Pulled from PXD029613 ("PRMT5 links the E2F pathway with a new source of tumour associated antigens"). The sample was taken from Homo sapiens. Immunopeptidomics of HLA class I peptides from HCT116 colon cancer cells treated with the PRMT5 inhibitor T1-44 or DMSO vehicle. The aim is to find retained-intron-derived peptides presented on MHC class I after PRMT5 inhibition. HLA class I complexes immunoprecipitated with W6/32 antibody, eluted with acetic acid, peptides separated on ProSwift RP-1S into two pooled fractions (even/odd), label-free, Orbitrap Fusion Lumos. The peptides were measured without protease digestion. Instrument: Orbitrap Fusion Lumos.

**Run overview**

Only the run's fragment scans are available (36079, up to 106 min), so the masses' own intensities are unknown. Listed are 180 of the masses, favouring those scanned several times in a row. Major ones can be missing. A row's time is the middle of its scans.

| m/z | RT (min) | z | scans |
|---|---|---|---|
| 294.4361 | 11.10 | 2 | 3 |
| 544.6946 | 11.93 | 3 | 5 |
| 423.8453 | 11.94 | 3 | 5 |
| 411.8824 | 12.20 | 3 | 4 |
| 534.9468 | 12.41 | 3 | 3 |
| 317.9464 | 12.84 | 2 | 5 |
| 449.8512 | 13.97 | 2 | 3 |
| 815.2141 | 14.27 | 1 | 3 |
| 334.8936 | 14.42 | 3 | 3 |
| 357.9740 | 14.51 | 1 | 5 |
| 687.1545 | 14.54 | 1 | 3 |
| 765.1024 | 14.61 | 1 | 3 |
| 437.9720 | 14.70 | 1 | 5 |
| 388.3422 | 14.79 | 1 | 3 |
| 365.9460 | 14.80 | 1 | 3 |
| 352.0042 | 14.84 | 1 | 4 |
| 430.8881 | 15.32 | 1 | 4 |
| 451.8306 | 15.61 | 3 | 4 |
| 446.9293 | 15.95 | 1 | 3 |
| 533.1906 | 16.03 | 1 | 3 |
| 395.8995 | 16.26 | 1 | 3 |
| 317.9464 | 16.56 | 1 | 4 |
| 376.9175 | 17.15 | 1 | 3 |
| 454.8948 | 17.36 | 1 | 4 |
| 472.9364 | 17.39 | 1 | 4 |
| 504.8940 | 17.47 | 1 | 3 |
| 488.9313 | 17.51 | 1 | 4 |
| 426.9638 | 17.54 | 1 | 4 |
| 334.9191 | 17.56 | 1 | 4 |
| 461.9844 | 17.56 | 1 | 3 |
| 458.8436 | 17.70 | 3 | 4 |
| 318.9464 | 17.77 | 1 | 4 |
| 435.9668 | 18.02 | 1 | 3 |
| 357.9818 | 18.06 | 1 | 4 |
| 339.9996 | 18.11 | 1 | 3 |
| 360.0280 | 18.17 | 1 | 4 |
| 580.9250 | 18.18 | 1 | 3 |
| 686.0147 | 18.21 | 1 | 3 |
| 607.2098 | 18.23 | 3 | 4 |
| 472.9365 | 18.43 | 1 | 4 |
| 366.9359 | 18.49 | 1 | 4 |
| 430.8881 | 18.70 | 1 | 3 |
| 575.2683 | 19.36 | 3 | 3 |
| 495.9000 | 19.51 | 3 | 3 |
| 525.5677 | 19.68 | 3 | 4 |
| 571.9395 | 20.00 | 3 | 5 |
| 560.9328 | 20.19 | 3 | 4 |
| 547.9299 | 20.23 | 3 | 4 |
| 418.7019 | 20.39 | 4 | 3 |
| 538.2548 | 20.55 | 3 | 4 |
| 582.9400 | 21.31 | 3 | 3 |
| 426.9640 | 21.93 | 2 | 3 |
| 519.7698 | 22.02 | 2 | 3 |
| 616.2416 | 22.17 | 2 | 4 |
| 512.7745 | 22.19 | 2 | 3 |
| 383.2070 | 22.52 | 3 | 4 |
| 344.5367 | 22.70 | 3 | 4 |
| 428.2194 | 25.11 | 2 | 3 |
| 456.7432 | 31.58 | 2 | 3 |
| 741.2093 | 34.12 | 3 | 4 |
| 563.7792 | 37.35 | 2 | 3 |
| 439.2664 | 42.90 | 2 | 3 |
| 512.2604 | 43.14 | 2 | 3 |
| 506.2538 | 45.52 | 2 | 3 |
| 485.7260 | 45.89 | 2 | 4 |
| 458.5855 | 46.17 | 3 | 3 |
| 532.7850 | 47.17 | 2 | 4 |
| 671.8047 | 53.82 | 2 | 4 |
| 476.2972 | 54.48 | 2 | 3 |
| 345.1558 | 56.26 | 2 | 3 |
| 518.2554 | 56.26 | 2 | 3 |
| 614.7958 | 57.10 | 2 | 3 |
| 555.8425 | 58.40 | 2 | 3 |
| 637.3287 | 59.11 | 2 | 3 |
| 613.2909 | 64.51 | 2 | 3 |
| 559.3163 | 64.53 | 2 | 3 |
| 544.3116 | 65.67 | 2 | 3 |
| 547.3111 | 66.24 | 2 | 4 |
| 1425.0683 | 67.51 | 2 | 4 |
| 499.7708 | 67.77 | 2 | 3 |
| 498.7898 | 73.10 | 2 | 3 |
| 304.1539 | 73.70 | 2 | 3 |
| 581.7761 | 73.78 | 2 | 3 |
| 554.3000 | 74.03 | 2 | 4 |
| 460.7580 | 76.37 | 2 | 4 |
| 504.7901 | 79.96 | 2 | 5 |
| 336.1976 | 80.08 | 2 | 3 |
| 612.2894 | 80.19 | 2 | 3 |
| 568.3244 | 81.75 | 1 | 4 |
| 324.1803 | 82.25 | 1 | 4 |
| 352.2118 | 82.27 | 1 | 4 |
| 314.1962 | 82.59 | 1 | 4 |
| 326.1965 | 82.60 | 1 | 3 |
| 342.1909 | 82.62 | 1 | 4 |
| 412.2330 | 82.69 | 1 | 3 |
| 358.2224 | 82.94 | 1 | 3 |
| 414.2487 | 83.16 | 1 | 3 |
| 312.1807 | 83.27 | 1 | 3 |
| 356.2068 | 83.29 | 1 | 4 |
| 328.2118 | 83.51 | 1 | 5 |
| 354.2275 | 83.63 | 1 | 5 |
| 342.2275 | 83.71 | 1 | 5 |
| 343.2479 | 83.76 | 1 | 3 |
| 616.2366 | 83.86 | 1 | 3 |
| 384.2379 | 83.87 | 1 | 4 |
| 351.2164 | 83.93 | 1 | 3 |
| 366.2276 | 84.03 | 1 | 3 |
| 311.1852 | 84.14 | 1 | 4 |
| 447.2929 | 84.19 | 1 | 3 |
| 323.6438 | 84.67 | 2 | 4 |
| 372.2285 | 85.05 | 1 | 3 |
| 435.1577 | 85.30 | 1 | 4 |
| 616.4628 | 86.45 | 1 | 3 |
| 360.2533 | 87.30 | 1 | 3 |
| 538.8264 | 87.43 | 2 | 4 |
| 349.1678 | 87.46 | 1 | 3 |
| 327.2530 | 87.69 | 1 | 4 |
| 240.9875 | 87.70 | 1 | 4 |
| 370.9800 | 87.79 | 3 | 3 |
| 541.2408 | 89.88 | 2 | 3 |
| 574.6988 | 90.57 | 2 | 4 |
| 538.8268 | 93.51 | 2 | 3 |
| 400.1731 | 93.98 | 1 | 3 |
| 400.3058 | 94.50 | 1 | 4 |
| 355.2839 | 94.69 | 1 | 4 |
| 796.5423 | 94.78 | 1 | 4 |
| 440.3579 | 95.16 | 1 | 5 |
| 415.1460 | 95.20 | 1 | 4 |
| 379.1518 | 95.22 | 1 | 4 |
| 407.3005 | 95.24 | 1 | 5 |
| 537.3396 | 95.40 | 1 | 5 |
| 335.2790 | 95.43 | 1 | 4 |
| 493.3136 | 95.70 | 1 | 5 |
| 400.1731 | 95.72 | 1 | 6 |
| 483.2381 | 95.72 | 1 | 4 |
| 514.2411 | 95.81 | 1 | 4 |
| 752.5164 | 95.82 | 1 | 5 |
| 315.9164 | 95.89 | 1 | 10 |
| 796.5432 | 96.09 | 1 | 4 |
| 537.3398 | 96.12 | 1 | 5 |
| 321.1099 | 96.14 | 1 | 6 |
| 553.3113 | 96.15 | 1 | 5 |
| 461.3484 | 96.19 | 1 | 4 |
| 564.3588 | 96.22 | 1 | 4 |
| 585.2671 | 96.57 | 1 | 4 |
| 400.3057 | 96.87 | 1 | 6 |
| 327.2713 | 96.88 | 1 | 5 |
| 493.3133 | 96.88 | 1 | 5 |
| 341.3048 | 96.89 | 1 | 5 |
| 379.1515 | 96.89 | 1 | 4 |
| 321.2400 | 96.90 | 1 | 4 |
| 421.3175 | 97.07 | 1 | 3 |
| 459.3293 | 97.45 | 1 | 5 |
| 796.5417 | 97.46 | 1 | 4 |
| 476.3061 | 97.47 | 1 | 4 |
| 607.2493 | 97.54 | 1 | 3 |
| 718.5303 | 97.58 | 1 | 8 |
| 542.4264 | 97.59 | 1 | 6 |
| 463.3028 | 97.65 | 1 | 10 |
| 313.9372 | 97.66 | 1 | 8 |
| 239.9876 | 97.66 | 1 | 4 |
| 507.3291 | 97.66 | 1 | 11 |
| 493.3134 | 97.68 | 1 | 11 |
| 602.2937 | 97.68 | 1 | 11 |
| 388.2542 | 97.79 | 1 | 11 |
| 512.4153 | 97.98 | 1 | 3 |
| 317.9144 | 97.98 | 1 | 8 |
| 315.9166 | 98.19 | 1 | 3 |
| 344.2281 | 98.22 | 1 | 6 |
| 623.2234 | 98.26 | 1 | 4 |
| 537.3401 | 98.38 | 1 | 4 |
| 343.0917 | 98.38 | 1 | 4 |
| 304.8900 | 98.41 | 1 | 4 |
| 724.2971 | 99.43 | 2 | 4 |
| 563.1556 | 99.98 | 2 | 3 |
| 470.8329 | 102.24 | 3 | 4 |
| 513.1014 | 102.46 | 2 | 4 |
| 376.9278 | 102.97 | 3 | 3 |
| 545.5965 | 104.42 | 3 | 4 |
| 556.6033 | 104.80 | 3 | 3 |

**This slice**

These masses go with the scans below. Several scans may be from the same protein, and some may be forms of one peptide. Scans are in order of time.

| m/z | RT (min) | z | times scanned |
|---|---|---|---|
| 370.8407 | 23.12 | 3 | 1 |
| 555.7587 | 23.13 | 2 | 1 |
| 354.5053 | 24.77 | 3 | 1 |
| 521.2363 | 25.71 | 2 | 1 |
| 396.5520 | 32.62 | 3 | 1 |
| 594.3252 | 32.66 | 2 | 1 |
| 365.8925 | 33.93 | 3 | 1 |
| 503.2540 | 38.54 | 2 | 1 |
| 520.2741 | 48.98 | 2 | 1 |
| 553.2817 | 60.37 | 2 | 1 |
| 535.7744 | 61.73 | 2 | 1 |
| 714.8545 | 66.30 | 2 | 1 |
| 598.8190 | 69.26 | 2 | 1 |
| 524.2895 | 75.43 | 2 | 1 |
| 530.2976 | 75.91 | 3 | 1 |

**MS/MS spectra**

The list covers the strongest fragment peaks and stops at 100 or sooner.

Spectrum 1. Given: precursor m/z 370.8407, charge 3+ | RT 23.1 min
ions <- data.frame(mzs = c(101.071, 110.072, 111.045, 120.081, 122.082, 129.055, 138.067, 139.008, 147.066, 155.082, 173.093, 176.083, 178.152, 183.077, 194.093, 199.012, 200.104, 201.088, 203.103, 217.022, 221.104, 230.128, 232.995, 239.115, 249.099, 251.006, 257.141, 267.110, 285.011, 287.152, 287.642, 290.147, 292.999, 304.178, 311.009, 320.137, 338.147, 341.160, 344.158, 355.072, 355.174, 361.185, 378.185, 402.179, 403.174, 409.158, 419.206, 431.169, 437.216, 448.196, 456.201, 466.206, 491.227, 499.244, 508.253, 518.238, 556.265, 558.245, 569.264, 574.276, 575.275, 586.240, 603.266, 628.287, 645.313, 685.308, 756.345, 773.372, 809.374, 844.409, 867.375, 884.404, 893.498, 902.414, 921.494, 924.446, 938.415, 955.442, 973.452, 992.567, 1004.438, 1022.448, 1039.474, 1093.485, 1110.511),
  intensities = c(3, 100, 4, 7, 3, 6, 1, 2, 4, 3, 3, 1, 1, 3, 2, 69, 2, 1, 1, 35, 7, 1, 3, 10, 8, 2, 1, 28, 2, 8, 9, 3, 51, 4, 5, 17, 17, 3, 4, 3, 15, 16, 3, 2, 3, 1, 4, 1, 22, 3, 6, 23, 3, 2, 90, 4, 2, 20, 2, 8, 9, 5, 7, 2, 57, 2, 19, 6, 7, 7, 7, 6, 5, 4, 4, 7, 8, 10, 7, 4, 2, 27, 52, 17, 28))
Candidate peptides:
1) HEAQHFRDA 99%
Assignments: 101.071 [immonium Q]; 110.072 [immonium H]; 120.081 [immonium F]; 173.093 [int. EA-CO]; 183.077 [int. EA-H2O]; 200.104 [int. AQ]; 201.088 [int. EA]; 239.115 [a2]; 249.099 [b2-H2O]; 267.110 [b2]; 304.178 [int. FR]; 320.137 [b3-H2O]; 338.147 [b3]; 344.158 [y3-NH3]; 361.185 [y3]; 378.185 [y6-H2O(2+)]; 419.206 [int. FRD]; 448.196 [b4-H2O]; 466.206 [b4]; 491.227 [y4-NH3]; 508.253 [y4]; 556.265 [int. HFRD]; 586.240 [b5-NH3]; 603.266 [b5]; 628.287 [y5-NH3]; 645.313 [y5]; 756.345 [y6-NH3]; 773.372 [y6]; 844.409 [y7]; 955.442 [y8-H2O]; 973.452 [y8]; 1004.438 [b8-NH3]; 1110.511 [prec]

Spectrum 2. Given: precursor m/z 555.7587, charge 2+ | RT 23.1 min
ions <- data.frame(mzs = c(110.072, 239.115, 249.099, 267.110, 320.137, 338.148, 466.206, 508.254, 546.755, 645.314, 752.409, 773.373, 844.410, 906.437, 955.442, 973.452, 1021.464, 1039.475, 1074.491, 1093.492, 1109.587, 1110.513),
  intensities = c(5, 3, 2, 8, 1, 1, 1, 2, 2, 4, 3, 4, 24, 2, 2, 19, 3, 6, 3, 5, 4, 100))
Same neutral mass as scan 1, at another charge and at about the same time. Shared peaks include scan 1's b2, b3, b4, y4, y5, y6, y7 and y8.
Candidate peptides:
1) HEAQHFRDA 99%
Assignments: 110.072 [immonium H]; 239.115 [a2]; 249.099 [b2-H2O]; 267.110 [b2]; 320.137 [b3-H2O]; 338.148 [b3]; 466.206 [b4]; 508.254 [y4]; 546.755 [prec-H2O(2+)]; 645.314 [y5]; 773.373 [y6]; 844.410 [y7]; 906.437 [b7]; 955.442 [y8-H2O]; 973.452 [y8]; 1021.464 [b8]; 1110.513 [prec]

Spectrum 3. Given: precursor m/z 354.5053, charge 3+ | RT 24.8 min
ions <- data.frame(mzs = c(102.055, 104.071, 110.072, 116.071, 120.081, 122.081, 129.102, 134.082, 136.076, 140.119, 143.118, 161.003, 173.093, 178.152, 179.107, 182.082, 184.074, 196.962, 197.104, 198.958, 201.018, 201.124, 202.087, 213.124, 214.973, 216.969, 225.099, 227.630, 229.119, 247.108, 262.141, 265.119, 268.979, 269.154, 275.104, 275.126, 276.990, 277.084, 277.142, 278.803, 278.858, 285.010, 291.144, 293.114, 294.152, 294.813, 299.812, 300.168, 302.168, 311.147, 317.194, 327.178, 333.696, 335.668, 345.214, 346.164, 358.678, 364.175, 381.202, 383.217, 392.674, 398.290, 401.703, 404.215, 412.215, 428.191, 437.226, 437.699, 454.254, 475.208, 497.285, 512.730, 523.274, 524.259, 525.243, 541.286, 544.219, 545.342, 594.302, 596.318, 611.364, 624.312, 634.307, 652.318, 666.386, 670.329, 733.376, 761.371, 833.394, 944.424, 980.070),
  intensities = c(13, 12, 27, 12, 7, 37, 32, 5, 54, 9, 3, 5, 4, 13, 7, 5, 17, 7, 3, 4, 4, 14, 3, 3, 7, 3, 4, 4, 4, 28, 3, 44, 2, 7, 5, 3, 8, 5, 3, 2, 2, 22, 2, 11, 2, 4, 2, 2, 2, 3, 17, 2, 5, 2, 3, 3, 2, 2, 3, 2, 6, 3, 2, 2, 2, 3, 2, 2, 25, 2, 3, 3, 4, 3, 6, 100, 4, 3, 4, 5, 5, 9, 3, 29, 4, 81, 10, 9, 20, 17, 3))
Candidate peptides:
1) VEYESHRAA 99%
Assignments: 102.055 [immonium E]; 110.072 [immonium H]; 136.076 [immonium Y]; 197.104 [int. SH-CO]; 201.124 [a2]; 225.099 [int. SH]; 227.630 [y4(2+)]; 229.119 [b2]; 262.141 [y5-H2O(2+)]; 265.119 [int. EY-CO]; 275.104 [int. EY-H2O]; 293.114 [int. EY]; 300.168 [y3-NH3]; 317.194 [y3]; 335.668 [y6(2+)]; 381.202 [int. SHR]; 437.226 [y4-NH3]; 454.254 [y4]; 523.274 [y5-H2O]; 524.259 [y5-NH3]; 541.286 [y5]; 652.318 [y6-H2O]; 670.329 [y6]; 833.394 [y7]; 944.424 [y8-H2O]

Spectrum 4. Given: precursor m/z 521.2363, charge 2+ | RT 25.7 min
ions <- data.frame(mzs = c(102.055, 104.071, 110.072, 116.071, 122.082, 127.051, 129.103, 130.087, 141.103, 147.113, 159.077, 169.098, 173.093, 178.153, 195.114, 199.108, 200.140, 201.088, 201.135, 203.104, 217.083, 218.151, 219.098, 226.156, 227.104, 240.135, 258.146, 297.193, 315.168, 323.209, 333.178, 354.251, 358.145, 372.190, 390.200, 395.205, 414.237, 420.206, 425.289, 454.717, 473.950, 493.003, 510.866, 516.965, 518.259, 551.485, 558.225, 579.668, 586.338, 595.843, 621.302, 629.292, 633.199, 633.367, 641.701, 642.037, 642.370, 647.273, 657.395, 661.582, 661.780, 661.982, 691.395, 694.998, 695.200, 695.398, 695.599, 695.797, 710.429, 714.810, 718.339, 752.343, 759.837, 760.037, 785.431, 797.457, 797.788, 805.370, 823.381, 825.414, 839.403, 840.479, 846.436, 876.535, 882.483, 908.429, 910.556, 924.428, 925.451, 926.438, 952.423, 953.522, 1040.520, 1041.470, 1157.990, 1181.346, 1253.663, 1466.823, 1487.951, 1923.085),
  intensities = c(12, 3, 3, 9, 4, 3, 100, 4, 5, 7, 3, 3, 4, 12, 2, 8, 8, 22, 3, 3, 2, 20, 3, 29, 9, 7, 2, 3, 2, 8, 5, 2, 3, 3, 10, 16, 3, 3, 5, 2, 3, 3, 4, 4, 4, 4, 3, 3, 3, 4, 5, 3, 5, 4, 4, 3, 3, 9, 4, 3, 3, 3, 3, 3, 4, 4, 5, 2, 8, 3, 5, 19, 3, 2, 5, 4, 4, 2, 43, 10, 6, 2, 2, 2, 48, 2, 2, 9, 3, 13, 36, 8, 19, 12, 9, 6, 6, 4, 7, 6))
Candidate peptides:
1) KEHPEMAEA 99%
Assignments: 102.055 [immonium E]; 110.072 [immonium H]; 201.088 [y2-H2O]; 219.098 [y2]; 240.135 [b2-H2O]; 258.146 [b2]; 358.145 [int. PEM]; 395.205 [b3]; 558.225 [int. PEMAE]; 621.302 [b5]; 647.273 [y6]; 752.343 [b6]; 805.370 [b7-H2O]; 823.381 [b7]; 924.428 [a8]; 952.423 [b8]; 1041.470 [prec]

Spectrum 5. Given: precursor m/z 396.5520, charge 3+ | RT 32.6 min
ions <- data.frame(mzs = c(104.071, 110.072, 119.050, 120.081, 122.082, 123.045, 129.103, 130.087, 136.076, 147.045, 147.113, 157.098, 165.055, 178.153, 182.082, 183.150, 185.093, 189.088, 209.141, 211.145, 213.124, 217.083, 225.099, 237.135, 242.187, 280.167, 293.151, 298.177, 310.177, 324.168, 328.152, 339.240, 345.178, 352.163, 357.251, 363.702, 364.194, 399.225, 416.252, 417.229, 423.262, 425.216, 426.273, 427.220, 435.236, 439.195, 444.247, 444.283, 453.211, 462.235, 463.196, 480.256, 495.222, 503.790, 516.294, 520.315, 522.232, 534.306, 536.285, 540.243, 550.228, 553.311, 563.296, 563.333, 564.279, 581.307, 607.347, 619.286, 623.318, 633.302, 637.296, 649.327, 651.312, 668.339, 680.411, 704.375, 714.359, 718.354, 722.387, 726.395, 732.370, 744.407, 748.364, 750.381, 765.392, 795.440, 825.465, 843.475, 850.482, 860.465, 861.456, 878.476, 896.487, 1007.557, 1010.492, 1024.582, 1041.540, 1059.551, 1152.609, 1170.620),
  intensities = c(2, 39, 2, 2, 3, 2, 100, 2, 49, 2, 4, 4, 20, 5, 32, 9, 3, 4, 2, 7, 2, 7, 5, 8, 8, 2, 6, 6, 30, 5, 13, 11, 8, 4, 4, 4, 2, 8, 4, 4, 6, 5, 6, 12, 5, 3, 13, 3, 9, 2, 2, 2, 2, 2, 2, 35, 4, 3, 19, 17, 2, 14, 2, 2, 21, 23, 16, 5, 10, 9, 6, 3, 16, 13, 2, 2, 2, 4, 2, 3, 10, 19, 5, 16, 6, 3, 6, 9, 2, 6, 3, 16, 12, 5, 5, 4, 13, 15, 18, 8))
Candidate peptides:
1) KTDVHSPLKY 99%
Assignments: 110.072 [immonium H]; 136.076 [immonium Y]; 157.098 [int. SP-CO]; 182.082 [y1]; 183.150 [int. PL-CO]; 185.093 [int. SP]; 189.088 [int. TD-CO]; 209.141 [int. VH-CO]; 211.145 [int. PL]; 213.124 [b2-NH3]; 217.083 [int. TD]; 225.099 [int. HS]; 237.135 [int. VH]; 242.187 [int. LK]; 280.167 [int. SPL-H2O]; 293.151 [y2-NH3]; 298.177 [int. SPL]; 310.177 [y2]; 324.168 [int. VHS]; 328.152 [b3-NH3]; 339.240 [int. PLK]; 345.178 [b3]; 352.163 [int. DVH]; 363.702 [y6-H2O(2+)]; 364.194 [y6-NH3(2+)]; 416.252 [a4]; 423.262 [y3]; 426.273 [int. SPLK]; 427.220 [b4-NH3]; 435.236 [int. HSPL]; 439.195 [int. DVHS]; 444.247 [b4]; 453.211 [int. TDVH]; 503.790 [b9(2+)]; 520.315 [y4]; 553.311 [a5]; 563.296 [b5-H2O]; 564.279 [b5-NH3]; 581.307 [b5]; 607.347 [y5]; 651.312 [b6-NH3]; 668.339 [b6]; 726.395 [y6-H2O]; 744.407 [y6]; 748.364 [b7-NH3]; 765.392 [b7]; 825.465 [y7-H2O]; 843.475 [y7]; 850.482 [a8]; 860.465 [b8-H2O]; 861.456 [b8-NH3]; 878.476 [b8]; 1041.540 [y9-H2O]; 1059.551 [y9]

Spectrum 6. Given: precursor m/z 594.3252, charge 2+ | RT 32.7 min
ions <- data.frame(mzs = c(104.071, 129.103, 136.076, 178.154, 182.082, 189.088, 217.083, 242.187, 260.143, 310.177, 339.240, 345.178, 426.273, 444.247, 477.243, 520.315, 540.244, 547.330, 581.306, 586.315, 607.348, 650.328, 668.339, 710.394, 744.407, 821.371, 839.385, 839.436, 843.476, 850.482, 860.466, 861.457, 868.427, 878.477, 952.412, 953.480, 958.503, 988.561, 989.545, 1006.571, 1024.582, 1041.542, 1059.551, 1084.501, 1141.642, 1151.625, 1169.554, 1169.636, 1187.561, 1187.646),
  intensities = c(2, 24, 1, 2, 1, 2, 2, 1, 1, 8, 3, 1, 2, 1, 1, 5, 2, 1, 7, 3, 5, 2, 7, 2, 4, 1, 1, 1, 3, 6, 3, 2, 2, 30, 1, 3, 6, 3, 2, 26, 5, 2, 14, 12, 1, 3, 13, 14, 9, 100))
Same neutral mass as scan 5, at another charge and at about the same time. Shared peaks include scan 5's b8, y1, y2, y4, y5, y6, y7 and y9.
Candidate peptides:
1) KTDVHSPLKY 99%
Assignments: 136.076 [immonium Y]; 182.082 [y1]; 310.177 [y2]; 339.240 [int. PLK]; 345.178 [b3]; 426.273 [int. SPLK]; 444.247 [b4]; 520.315 [y4]; 581.306 [b5]; 607.348 [y5]; 650.328 [b6-H2O]; 668.339 [b6]; 744.407 [y6]; 843.476 [y7]; 850.482 [a8]; 860.466 [b8-H2O]; 861.457 [b8-NH3]; 878.477 [b8]; 958.503 [y8]; 988.561 [b9-H2O]; 989.545 [b9-NH3]; 1006.571 [b9]; 1041.542 [y9-H2O]; 1059.551 [y9]; 1187.646 [prec]

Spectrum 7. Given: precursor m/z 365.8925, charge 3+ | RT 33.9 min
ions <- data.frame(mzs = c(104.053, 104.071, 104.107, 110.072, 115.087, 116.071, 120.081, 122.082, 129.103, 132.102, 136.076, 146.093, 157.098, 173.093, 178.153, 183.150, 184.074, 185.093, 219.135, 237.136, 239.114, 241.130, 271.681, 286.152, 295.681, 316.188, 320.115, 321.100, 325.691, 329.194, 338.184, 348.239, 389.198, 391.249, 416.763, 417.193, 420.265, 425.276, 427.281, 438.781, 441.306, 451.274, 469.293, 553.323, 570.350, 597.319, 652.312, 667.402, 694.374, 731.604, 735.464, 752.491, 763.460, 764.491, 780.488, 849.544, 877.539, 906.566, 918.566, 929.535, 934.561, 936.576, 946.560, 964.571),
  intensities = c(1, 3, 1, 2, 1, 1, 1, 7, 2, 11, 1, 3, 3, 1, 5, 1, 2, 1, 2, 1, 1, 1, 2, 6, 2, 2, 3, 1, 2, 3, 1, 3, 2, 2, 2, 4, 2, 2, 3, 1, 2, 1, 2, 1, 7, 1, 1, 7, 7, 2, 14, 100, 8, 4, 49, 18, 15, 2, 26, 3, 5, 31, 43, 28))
Candidate peptides:
1) KRREPLPSL 50%
2) KRREPIPSL 50%
I/L variants: identical fragment masses.
Assignments (top candidate): 132.102 [y1]; 219.135 [y2]; 316.188 [y3]; 325.691 [b5-NH3(2+)]; 441.306 [b3]; 553.323 [b4-NH3]; 570.350 [b4]; 667.402 [b5]; 752.491 [a6]; 763.460 [b6-NH3]; 780.488 [b6]; 849.544 [a7]; 877.539 [b7]; 936.576 [a8]; 946.560 [b8-H2O]; 964.571 [b8]

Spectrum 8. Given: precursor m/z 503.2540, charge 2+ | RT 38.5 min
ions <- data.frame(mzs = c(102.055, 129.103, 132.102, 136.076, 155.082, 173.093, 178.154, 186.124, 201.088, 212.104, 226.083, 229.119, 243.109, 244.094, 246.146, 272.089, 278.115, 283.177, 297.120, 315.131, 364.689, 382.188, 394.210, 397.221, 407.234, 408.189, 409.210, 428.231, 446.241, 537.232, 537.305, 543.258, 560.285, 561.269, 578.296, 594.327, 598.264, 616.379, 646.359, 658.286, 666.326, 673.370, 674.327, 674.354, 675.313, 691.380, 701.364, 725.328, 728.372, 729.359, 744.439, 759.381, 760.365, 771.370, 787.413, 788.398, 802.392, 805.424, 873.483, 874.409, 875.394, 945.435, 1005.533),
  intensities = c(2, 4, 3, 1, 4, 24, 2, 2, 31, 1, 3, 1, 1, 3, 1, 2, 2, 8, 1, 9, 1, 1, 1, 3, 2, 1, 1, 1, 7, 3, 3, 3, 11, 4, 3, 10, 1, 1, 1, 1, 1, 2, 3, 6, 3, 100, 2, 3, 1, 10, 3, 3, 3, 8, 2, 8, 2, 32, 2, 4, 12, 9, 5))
Candidate peptides:
1) AENPGKYNI 99%
Assignments: 102.055 [immonium E]; 132.102 [y1]; 136.076 [immonium Y]; 155.082 [int. PG]; 173.093 [a2]; 186.124 [int. GK]; 201.088 [b2]; 212.104 [int. NP]; 226.083 [int. EN-H2O]; 229.119 [y2-NH3]; 244.094 [int. EN]; 246.146 [y2]; 278.115 [int. YN]; 283.177 [int. PGK]; 297.120 [b3-H2O]; 315.131 [b3]; 397.221 [int. NPGK]; 409.210 [y3]; 446.241 [int. PGKY]; 537.305 [y4]; 560.285 [int. PGKYN]; 594.327 [y5]; 674.354 [y6-NH3]; 691.380 [y6]; 760.365 [b7]; 788.398 [y7-NH3]; 805.424 [y7]; 874.409 [b8]

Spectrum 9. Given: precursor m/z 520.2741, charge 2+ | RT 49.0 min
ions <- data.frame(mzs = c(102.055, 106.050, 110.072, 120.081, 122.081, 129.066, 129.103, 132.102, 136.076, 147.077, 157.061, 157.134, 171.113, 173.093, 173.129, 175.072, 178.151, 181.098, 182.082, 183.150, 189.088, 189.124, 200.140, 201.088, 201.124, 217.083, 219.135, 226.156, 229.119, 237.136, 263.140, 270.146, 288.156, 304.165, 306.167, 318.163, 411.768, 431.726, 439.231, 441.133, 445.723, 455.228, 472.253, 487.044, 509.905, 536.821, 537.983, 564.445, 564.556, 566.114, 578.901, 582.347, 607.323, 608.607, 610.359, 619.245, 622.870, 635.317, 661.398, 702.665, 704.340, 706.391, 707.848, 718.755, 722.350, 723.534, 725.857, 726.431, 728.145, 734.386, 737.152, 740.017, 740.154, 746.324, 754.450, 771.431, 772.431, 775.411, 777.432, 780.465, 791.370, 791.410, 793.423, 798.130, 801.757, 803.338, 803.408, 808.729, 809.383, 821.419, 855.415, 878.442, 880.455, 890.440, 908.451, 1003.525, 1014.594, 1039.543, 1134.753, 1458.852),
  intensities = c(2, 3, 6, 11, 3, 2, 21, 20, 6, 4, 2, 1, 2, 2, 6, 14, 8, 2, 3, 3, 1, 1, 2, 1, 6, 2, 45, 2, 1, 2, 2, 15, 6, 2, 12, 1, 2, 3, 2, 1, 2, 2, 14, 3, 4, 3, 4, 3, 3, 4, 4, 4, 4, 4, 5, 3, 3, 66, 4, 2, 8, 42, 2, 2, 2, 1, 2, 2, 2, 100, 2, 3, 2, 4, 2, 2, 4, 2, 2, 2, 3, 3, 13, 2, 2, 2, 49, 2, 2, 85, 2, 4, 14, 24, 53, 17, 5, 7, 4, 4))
Candidate peptides:
1) SRVEYVSSL 99%
Assignments: 102.055 [immonium E]; 132.102 [y1]; 136.076 [immonium Y]; 147.077 [int. SS-CO]; 157.061 [int. SS-H2O]; 175.072 [int. SS]; 201.124 [y2-H2O]; 219.135 [y2]; 229.119 [int. VE]; 263.140 [int. YV]; 288.156 [y3-H2O]; 306.167 [y3]; 318.163 [b5(2+)]; 445.723 [b8-H2O(2+)]; 455.228 [b4-NH3]; 472.253 [b4]; 607.323 [a5]; 635.317 [b5]; 706.391 [a6]; 734.386 [b6]; 793.423 [a7]; 803.408 [b7-H2O]; 821.419 [b7]; 880.455 [a8]; 890.440 [b8-H2O]; 908.451 [b8]; 1039.543 [prec]

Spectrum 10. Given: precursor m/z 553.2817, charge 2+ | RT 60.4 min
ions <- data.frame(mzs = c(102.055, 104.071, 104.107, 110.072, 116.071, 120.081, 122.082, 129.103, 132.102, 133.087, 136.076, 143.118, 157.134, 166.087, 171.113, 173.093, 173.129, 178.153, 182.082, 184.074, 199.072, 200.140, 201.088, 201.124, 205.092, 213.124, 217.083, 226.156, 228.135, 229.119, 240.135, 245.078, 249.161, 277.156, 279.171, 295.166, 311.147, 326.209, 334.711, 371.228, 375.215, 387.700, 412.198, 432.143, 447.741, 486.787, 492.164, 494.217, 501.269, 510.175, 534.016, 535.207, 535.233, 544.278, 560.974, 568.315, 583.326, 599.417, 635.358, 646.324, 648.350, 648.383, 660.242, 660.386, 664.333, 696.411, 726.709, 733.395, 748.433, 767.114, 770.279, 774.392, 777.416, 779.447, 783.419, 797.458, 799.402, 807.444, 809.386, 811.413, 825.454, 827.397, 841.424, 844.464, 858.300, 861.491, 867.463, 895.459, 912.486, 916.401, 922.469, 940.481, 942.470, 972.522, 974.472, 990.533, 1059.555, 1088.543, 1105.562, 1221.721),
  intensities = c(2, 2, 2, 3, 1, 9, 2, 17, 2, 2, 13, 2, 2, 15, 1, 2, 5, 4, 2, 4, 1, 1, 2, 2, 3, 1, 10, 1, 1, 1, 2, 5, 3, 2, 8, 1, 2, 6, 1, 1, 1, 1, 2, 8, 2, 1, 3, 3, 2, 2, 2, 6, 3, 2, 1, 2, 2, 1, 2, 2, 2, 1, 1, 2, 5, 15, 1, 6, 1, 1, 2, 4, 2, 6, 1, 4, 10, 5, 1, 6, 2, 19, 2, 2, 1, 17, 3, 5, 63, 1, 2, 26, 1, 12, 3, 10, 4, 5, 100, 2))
Candidate peptides:
1) DEKKYYLF 99%
Assignments: 102.055 [immonium E]; 120.081 [immonium F]; 136.076 [immonium Y]; 166.087 [y1]; 217.083 [a2]; 245.078 [b2]; 279.171 [y2]; 501.269 [b4]; 544.278 [prec-H2O(2+)]; 568.315 [int. KYYL]; 583.326 [int. KKYY]; 646.324 [b5-H2O]; 664.333 [b5]; 733.395 [y5]; 799.402 [a6]; 809.386 [b6-H2O]; 827.397 [b6]; 844.464 [y6-NH3]; 861.491 [y6]; 912.486 [a7]; 922.469 [b7-H2O]; 940.481 [b7]; 972.522 [y7-H2O]; 990.533 [y7]; 1105.562 [prec]

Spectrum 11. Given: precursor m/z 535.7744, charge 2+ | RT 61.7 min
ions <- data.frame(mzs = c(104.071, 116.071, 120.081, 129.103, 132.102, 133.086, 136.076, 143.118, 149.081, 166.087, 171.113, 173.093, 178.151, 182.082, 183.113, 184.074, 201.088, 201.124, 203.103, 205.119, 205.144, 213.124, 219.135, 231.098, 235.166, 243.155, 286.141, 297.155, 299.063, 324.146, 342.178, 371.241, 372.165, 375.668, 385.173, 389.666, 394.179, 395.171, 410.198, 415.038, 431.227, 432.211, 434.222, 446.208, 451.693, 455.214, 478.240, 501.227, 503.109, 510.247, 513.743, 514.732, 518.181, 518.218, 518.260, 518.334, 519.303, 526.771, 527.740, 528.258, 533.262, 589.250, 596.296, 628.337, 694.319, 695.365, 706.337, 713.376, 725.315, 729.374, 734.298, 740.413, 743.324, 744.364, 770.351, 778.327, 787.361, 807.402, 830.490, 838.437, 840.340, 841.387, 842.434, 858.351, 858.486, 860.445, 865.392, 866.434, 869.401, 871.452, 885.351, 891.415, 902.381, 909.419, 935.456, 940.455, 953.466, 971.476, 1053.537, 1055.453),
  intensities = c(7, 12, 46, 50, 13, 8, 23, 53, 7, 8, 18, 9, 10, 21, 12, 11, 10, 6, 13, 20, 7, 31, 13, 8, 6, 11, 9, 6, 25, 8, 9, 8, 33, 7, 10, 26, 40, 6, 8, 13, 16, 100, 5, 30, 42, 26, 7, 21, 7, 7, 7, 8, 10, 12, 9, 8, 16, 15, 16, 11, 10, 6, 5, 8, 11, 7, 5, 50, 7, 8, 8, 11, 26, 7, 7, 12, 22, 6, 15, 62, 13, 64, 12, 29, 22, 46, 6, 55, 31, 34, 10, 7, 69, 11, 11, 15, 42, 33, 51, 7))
Candidate peptides:
1) (-17.03)-QVFGKWHSV 99%
Assignments: 120.081 [immonium F]; 183.113 [a2]; 205.119 [y2]; 342.178 [y3]; 510.247 [y4-H2O]; 526.771 [prec-H2O(2+)]; 528.258 [y4]; 695.365 [y6-H2O]; 713.376 [y6]; 729.374 [b6]; 838.437 [a7]; 842.434 [y7-H2O]; 860.445 [y7]; 866.434 [b7]; 935.456 [b8-H2O]; 953.466 [b8]

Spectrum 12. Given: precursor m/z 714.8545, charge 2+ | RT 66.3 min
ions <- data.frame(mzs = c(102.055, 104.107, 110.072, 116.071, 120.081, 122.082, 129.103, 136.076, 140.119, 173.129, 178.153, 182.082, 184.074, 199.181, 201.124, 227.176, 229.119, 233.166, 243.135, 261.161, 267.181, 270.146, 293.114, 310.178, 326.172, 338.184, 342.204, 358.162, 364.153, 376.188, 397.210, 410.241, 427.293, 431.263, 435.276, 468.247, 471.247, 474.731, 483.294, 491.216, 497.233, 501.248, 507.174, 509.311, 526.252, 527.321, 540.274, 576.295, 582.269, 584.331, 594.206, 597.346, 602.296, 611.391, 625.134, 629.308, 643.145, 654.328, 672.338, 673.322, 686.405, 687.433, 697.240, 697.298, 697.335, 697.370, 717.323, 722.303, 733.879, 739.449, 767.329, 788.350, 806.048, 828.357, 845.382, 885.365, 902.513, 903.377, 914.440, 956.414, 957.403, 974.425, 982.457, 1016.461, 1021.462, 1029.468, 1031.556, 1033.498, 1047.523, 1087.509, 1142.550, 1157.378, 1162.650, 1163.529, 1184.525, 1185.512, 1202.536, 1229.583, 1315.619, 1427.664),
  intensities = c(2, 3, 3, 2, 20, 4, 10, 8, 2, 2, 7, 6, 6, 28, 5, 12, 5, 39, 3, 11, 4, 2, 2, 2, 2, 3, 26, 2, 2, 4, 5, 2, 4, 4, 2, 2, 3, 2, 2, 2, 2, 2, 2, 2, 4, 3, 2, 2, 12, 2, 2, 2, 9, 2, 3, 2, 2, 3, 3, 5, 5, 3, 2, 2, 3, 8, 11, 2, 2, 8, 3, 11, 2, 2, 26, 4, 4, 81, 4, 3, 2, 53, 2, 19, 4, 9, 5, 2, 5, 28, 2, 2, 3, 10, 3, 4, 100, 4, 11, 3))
Candidate peptides:
1) LLDIEQDTYRY 99%
Assignments: 102.055 [immonium E]; 136.076 [immonium Y]; 182.082 [y1]; 199.181 [a2]; 201.124 [int. LD-CO]; 227.176 [b2]; 229.119 [int. LD]; 243.135 [int. IE]; 338.184 [y2]; 342.204 [b3]; 358.162 [int. DIE]; 471.247 [int. LDIE]; 501.248 [y3]; 584.331 [b5]; 602.296 [y4]; 717.323 [y5]; 828.357 [y6-NH3]; 845.382 [y6]; 956.414 [y7-H2O]; 957.403 [y7-NH3]; 974.425 [y7]; 1087.509 [y8]; 1184.525 [y9-H2O]; 1185.512 [y9-NH3]; 1202.536 [y9]; 1315.619 [y10]

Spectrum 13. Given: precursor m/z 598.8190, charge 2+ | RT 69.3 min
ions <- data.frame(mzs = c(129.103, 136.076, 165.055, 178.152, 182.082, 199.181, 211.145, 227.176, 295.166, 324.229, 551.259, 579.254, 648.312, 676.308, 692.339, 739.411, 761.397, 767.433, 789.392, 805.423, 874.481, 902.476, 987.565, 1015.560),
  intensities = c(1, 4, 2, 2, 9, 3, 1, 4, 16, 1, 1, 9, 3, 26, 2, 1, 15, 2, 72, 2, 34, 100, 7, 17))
Candidate peptides:
1) SRDGYPIILY 99%
Assignments: 136.076 [immonium Y]; 182.082 [y1]; 199.181 [int. II-CO]; 211.145 [int. PI]; 227.176 [int. II]; 295.166 [y2]; 324.229 [int. PII]; 551.259 [a5]; 579.254 [b5]; 648.312 [a6]; 676.308 [b6]; 761.397 [a7]; 789.392 [b7]; 874.481 [a8]; 902.476 [b8]; 987.565 [a9]; 1015.560 [b9]

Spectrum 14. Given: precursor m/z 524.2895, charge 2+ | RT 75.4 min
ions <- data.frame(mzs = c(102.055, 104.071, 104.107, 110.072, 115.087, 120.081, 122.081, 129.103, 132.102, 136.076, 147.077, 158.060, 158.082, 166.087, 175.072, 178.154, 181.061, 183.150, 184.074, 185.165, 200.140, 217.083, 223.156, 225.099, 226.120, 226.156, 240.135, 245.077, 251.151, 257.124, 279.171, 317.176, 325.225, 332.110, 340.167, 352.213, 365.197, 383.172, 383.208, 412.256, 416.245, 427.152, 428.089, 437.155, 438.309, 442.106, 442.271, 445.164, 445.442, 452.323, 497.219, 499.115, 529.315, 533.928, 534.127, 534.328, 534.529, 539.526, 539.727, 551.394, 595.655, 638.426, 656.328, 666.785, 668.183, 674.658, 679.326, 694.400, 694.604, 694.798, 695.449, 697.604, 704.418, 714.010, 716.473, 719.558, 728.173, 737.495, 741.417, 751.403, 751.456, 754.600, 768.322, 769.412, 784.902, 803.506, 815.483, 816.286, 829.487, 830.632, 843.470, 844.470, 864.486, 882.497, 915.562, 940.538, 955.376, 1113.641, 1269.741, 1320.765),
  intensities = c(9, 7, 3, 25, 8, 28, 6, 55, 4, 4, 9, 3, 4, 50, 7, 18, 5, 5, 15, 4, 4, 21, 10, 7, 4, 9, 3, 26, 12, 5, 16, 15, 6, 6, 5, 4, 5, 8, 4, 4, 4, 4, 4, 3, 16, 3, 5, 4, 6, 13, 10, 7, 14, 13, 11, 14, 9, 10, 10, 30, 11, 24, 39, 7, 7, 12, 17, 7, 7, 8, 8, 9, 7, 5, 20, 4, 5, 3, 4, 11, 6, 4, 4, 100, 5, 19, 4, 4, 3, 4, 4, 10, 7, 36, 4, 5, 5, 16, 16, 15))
Candidate peptides:
1) DESPKVILF 99%
Assignments: 102.055 [immonium E]; 120.081 [immonium F]; 166.087 [y1]; 217.083 [a2]; 245.077 [b2]; 279.171 [y2]; 325.225 [int. PKV]; 332.110 [b3]; 412.256 [int. SPKV]; 438.309 [int. PKVI]; 551.394 [int. PKVIL]; 656.328 [b6]; 716.473 [y6]; 741.417 [a7]; 751.403 [b7-H2O]; 769.412 [b7]; 803.506 [y7]; 864.486 [b8-H2O]; 882.497 [b8]

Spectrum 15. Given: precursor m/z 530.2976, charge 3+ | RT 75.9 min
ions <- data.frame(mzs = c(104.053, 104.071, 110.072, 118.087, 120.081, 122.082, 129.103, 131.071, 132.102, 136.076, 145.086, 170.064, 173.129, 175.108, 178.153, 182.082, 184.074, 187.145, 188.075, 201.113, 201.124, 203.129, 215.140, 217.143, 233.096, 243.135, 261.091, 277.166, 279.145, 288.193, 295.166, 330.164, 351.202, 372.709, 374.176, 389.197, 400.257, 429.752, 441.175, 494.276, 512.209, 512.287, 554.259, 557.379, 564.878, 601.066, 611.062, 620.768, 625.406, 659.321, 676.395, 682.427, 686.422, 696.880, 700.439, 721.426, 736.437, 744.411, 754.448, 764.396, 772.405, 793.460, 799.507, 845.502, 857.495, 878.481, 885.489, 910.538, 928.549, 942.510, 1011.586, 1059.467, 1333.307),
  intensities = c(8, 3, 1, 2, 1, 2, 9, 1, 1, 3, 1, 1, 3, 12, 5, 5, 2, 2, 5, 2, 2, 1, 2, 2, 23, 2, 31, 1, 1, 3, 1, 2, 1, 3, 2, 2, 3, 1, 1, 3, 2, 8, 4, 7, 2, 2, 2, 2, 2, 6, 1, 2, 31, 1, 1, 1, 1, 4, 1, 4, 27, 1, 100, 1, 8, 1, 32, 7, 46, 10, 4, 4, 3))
Candidate peptides: unknown

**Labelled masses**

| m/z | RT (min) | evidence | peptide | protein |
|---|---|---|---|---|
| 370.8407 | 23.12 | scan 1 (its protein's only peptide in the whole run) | HEAQHFRDA | RLF (rests on one peptide) |
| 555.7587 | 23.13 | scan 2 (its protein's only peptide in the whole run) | HEAQHFRDA | RLF (rests on one peptide) |
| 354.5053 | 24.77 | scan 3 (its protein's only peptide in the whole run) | VEYESHRAA | RBM47 (or a close relative) (rests on one peptide) |
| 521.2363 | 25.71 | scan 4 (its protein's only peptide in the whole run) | KEHPEMAEA | ZSCAN25 (rests on one peptide) |
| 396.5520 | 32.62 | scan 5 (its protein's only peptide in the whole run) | KTDVHSPLKY | MMEL1 (rests on one peptide) |
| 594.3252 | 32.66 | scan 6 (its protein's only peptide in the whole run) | KTDVHSPLKY | MMEL1 (rests on one peptide) |
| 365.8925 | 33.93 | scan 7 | KRREPLPSL (I or L uncertain) | STXBP2 (or a close relative) |
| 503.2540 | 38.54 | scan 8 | AENPGKYNI | HNRNPU |
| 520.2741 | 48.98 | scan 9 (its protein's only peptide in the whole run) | SRVEYVSSL | ARHGAP32 (rests on one peptide) |
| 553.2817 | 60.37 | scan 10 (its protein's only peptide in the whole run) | DEKKYYLF | PPP1R8 (rests on one peptide) |
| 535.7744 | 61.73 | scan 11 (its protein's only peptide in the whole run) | (-17.03)-QVFGKWHSV | ALKBH2 (rests on one peptide) |
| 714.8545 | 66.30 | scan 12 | LLDIEQDTYRY | STXBP2 |
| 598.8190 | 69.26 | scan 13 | SRDGYPIILY | AHI1 |
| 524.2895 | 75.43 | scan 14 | DESPKVILF | AHI1 |
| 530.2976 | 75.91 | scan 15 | unlabelled | - |

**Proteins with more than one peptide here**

- Scans 7 and 12: 2 peptides of Syntaxin-binding protein 2 (STXBP2, Q15833). These scans cover residues 63-71 and 256-266 of its 593 residues. 1 of the peptides could also come from a close relative.
- Scans 13 and 14: 2 peptides of Jouberin (AHI1, Q8N157). These scans cover residues 438-446 and 630-639 of its 1196 residues.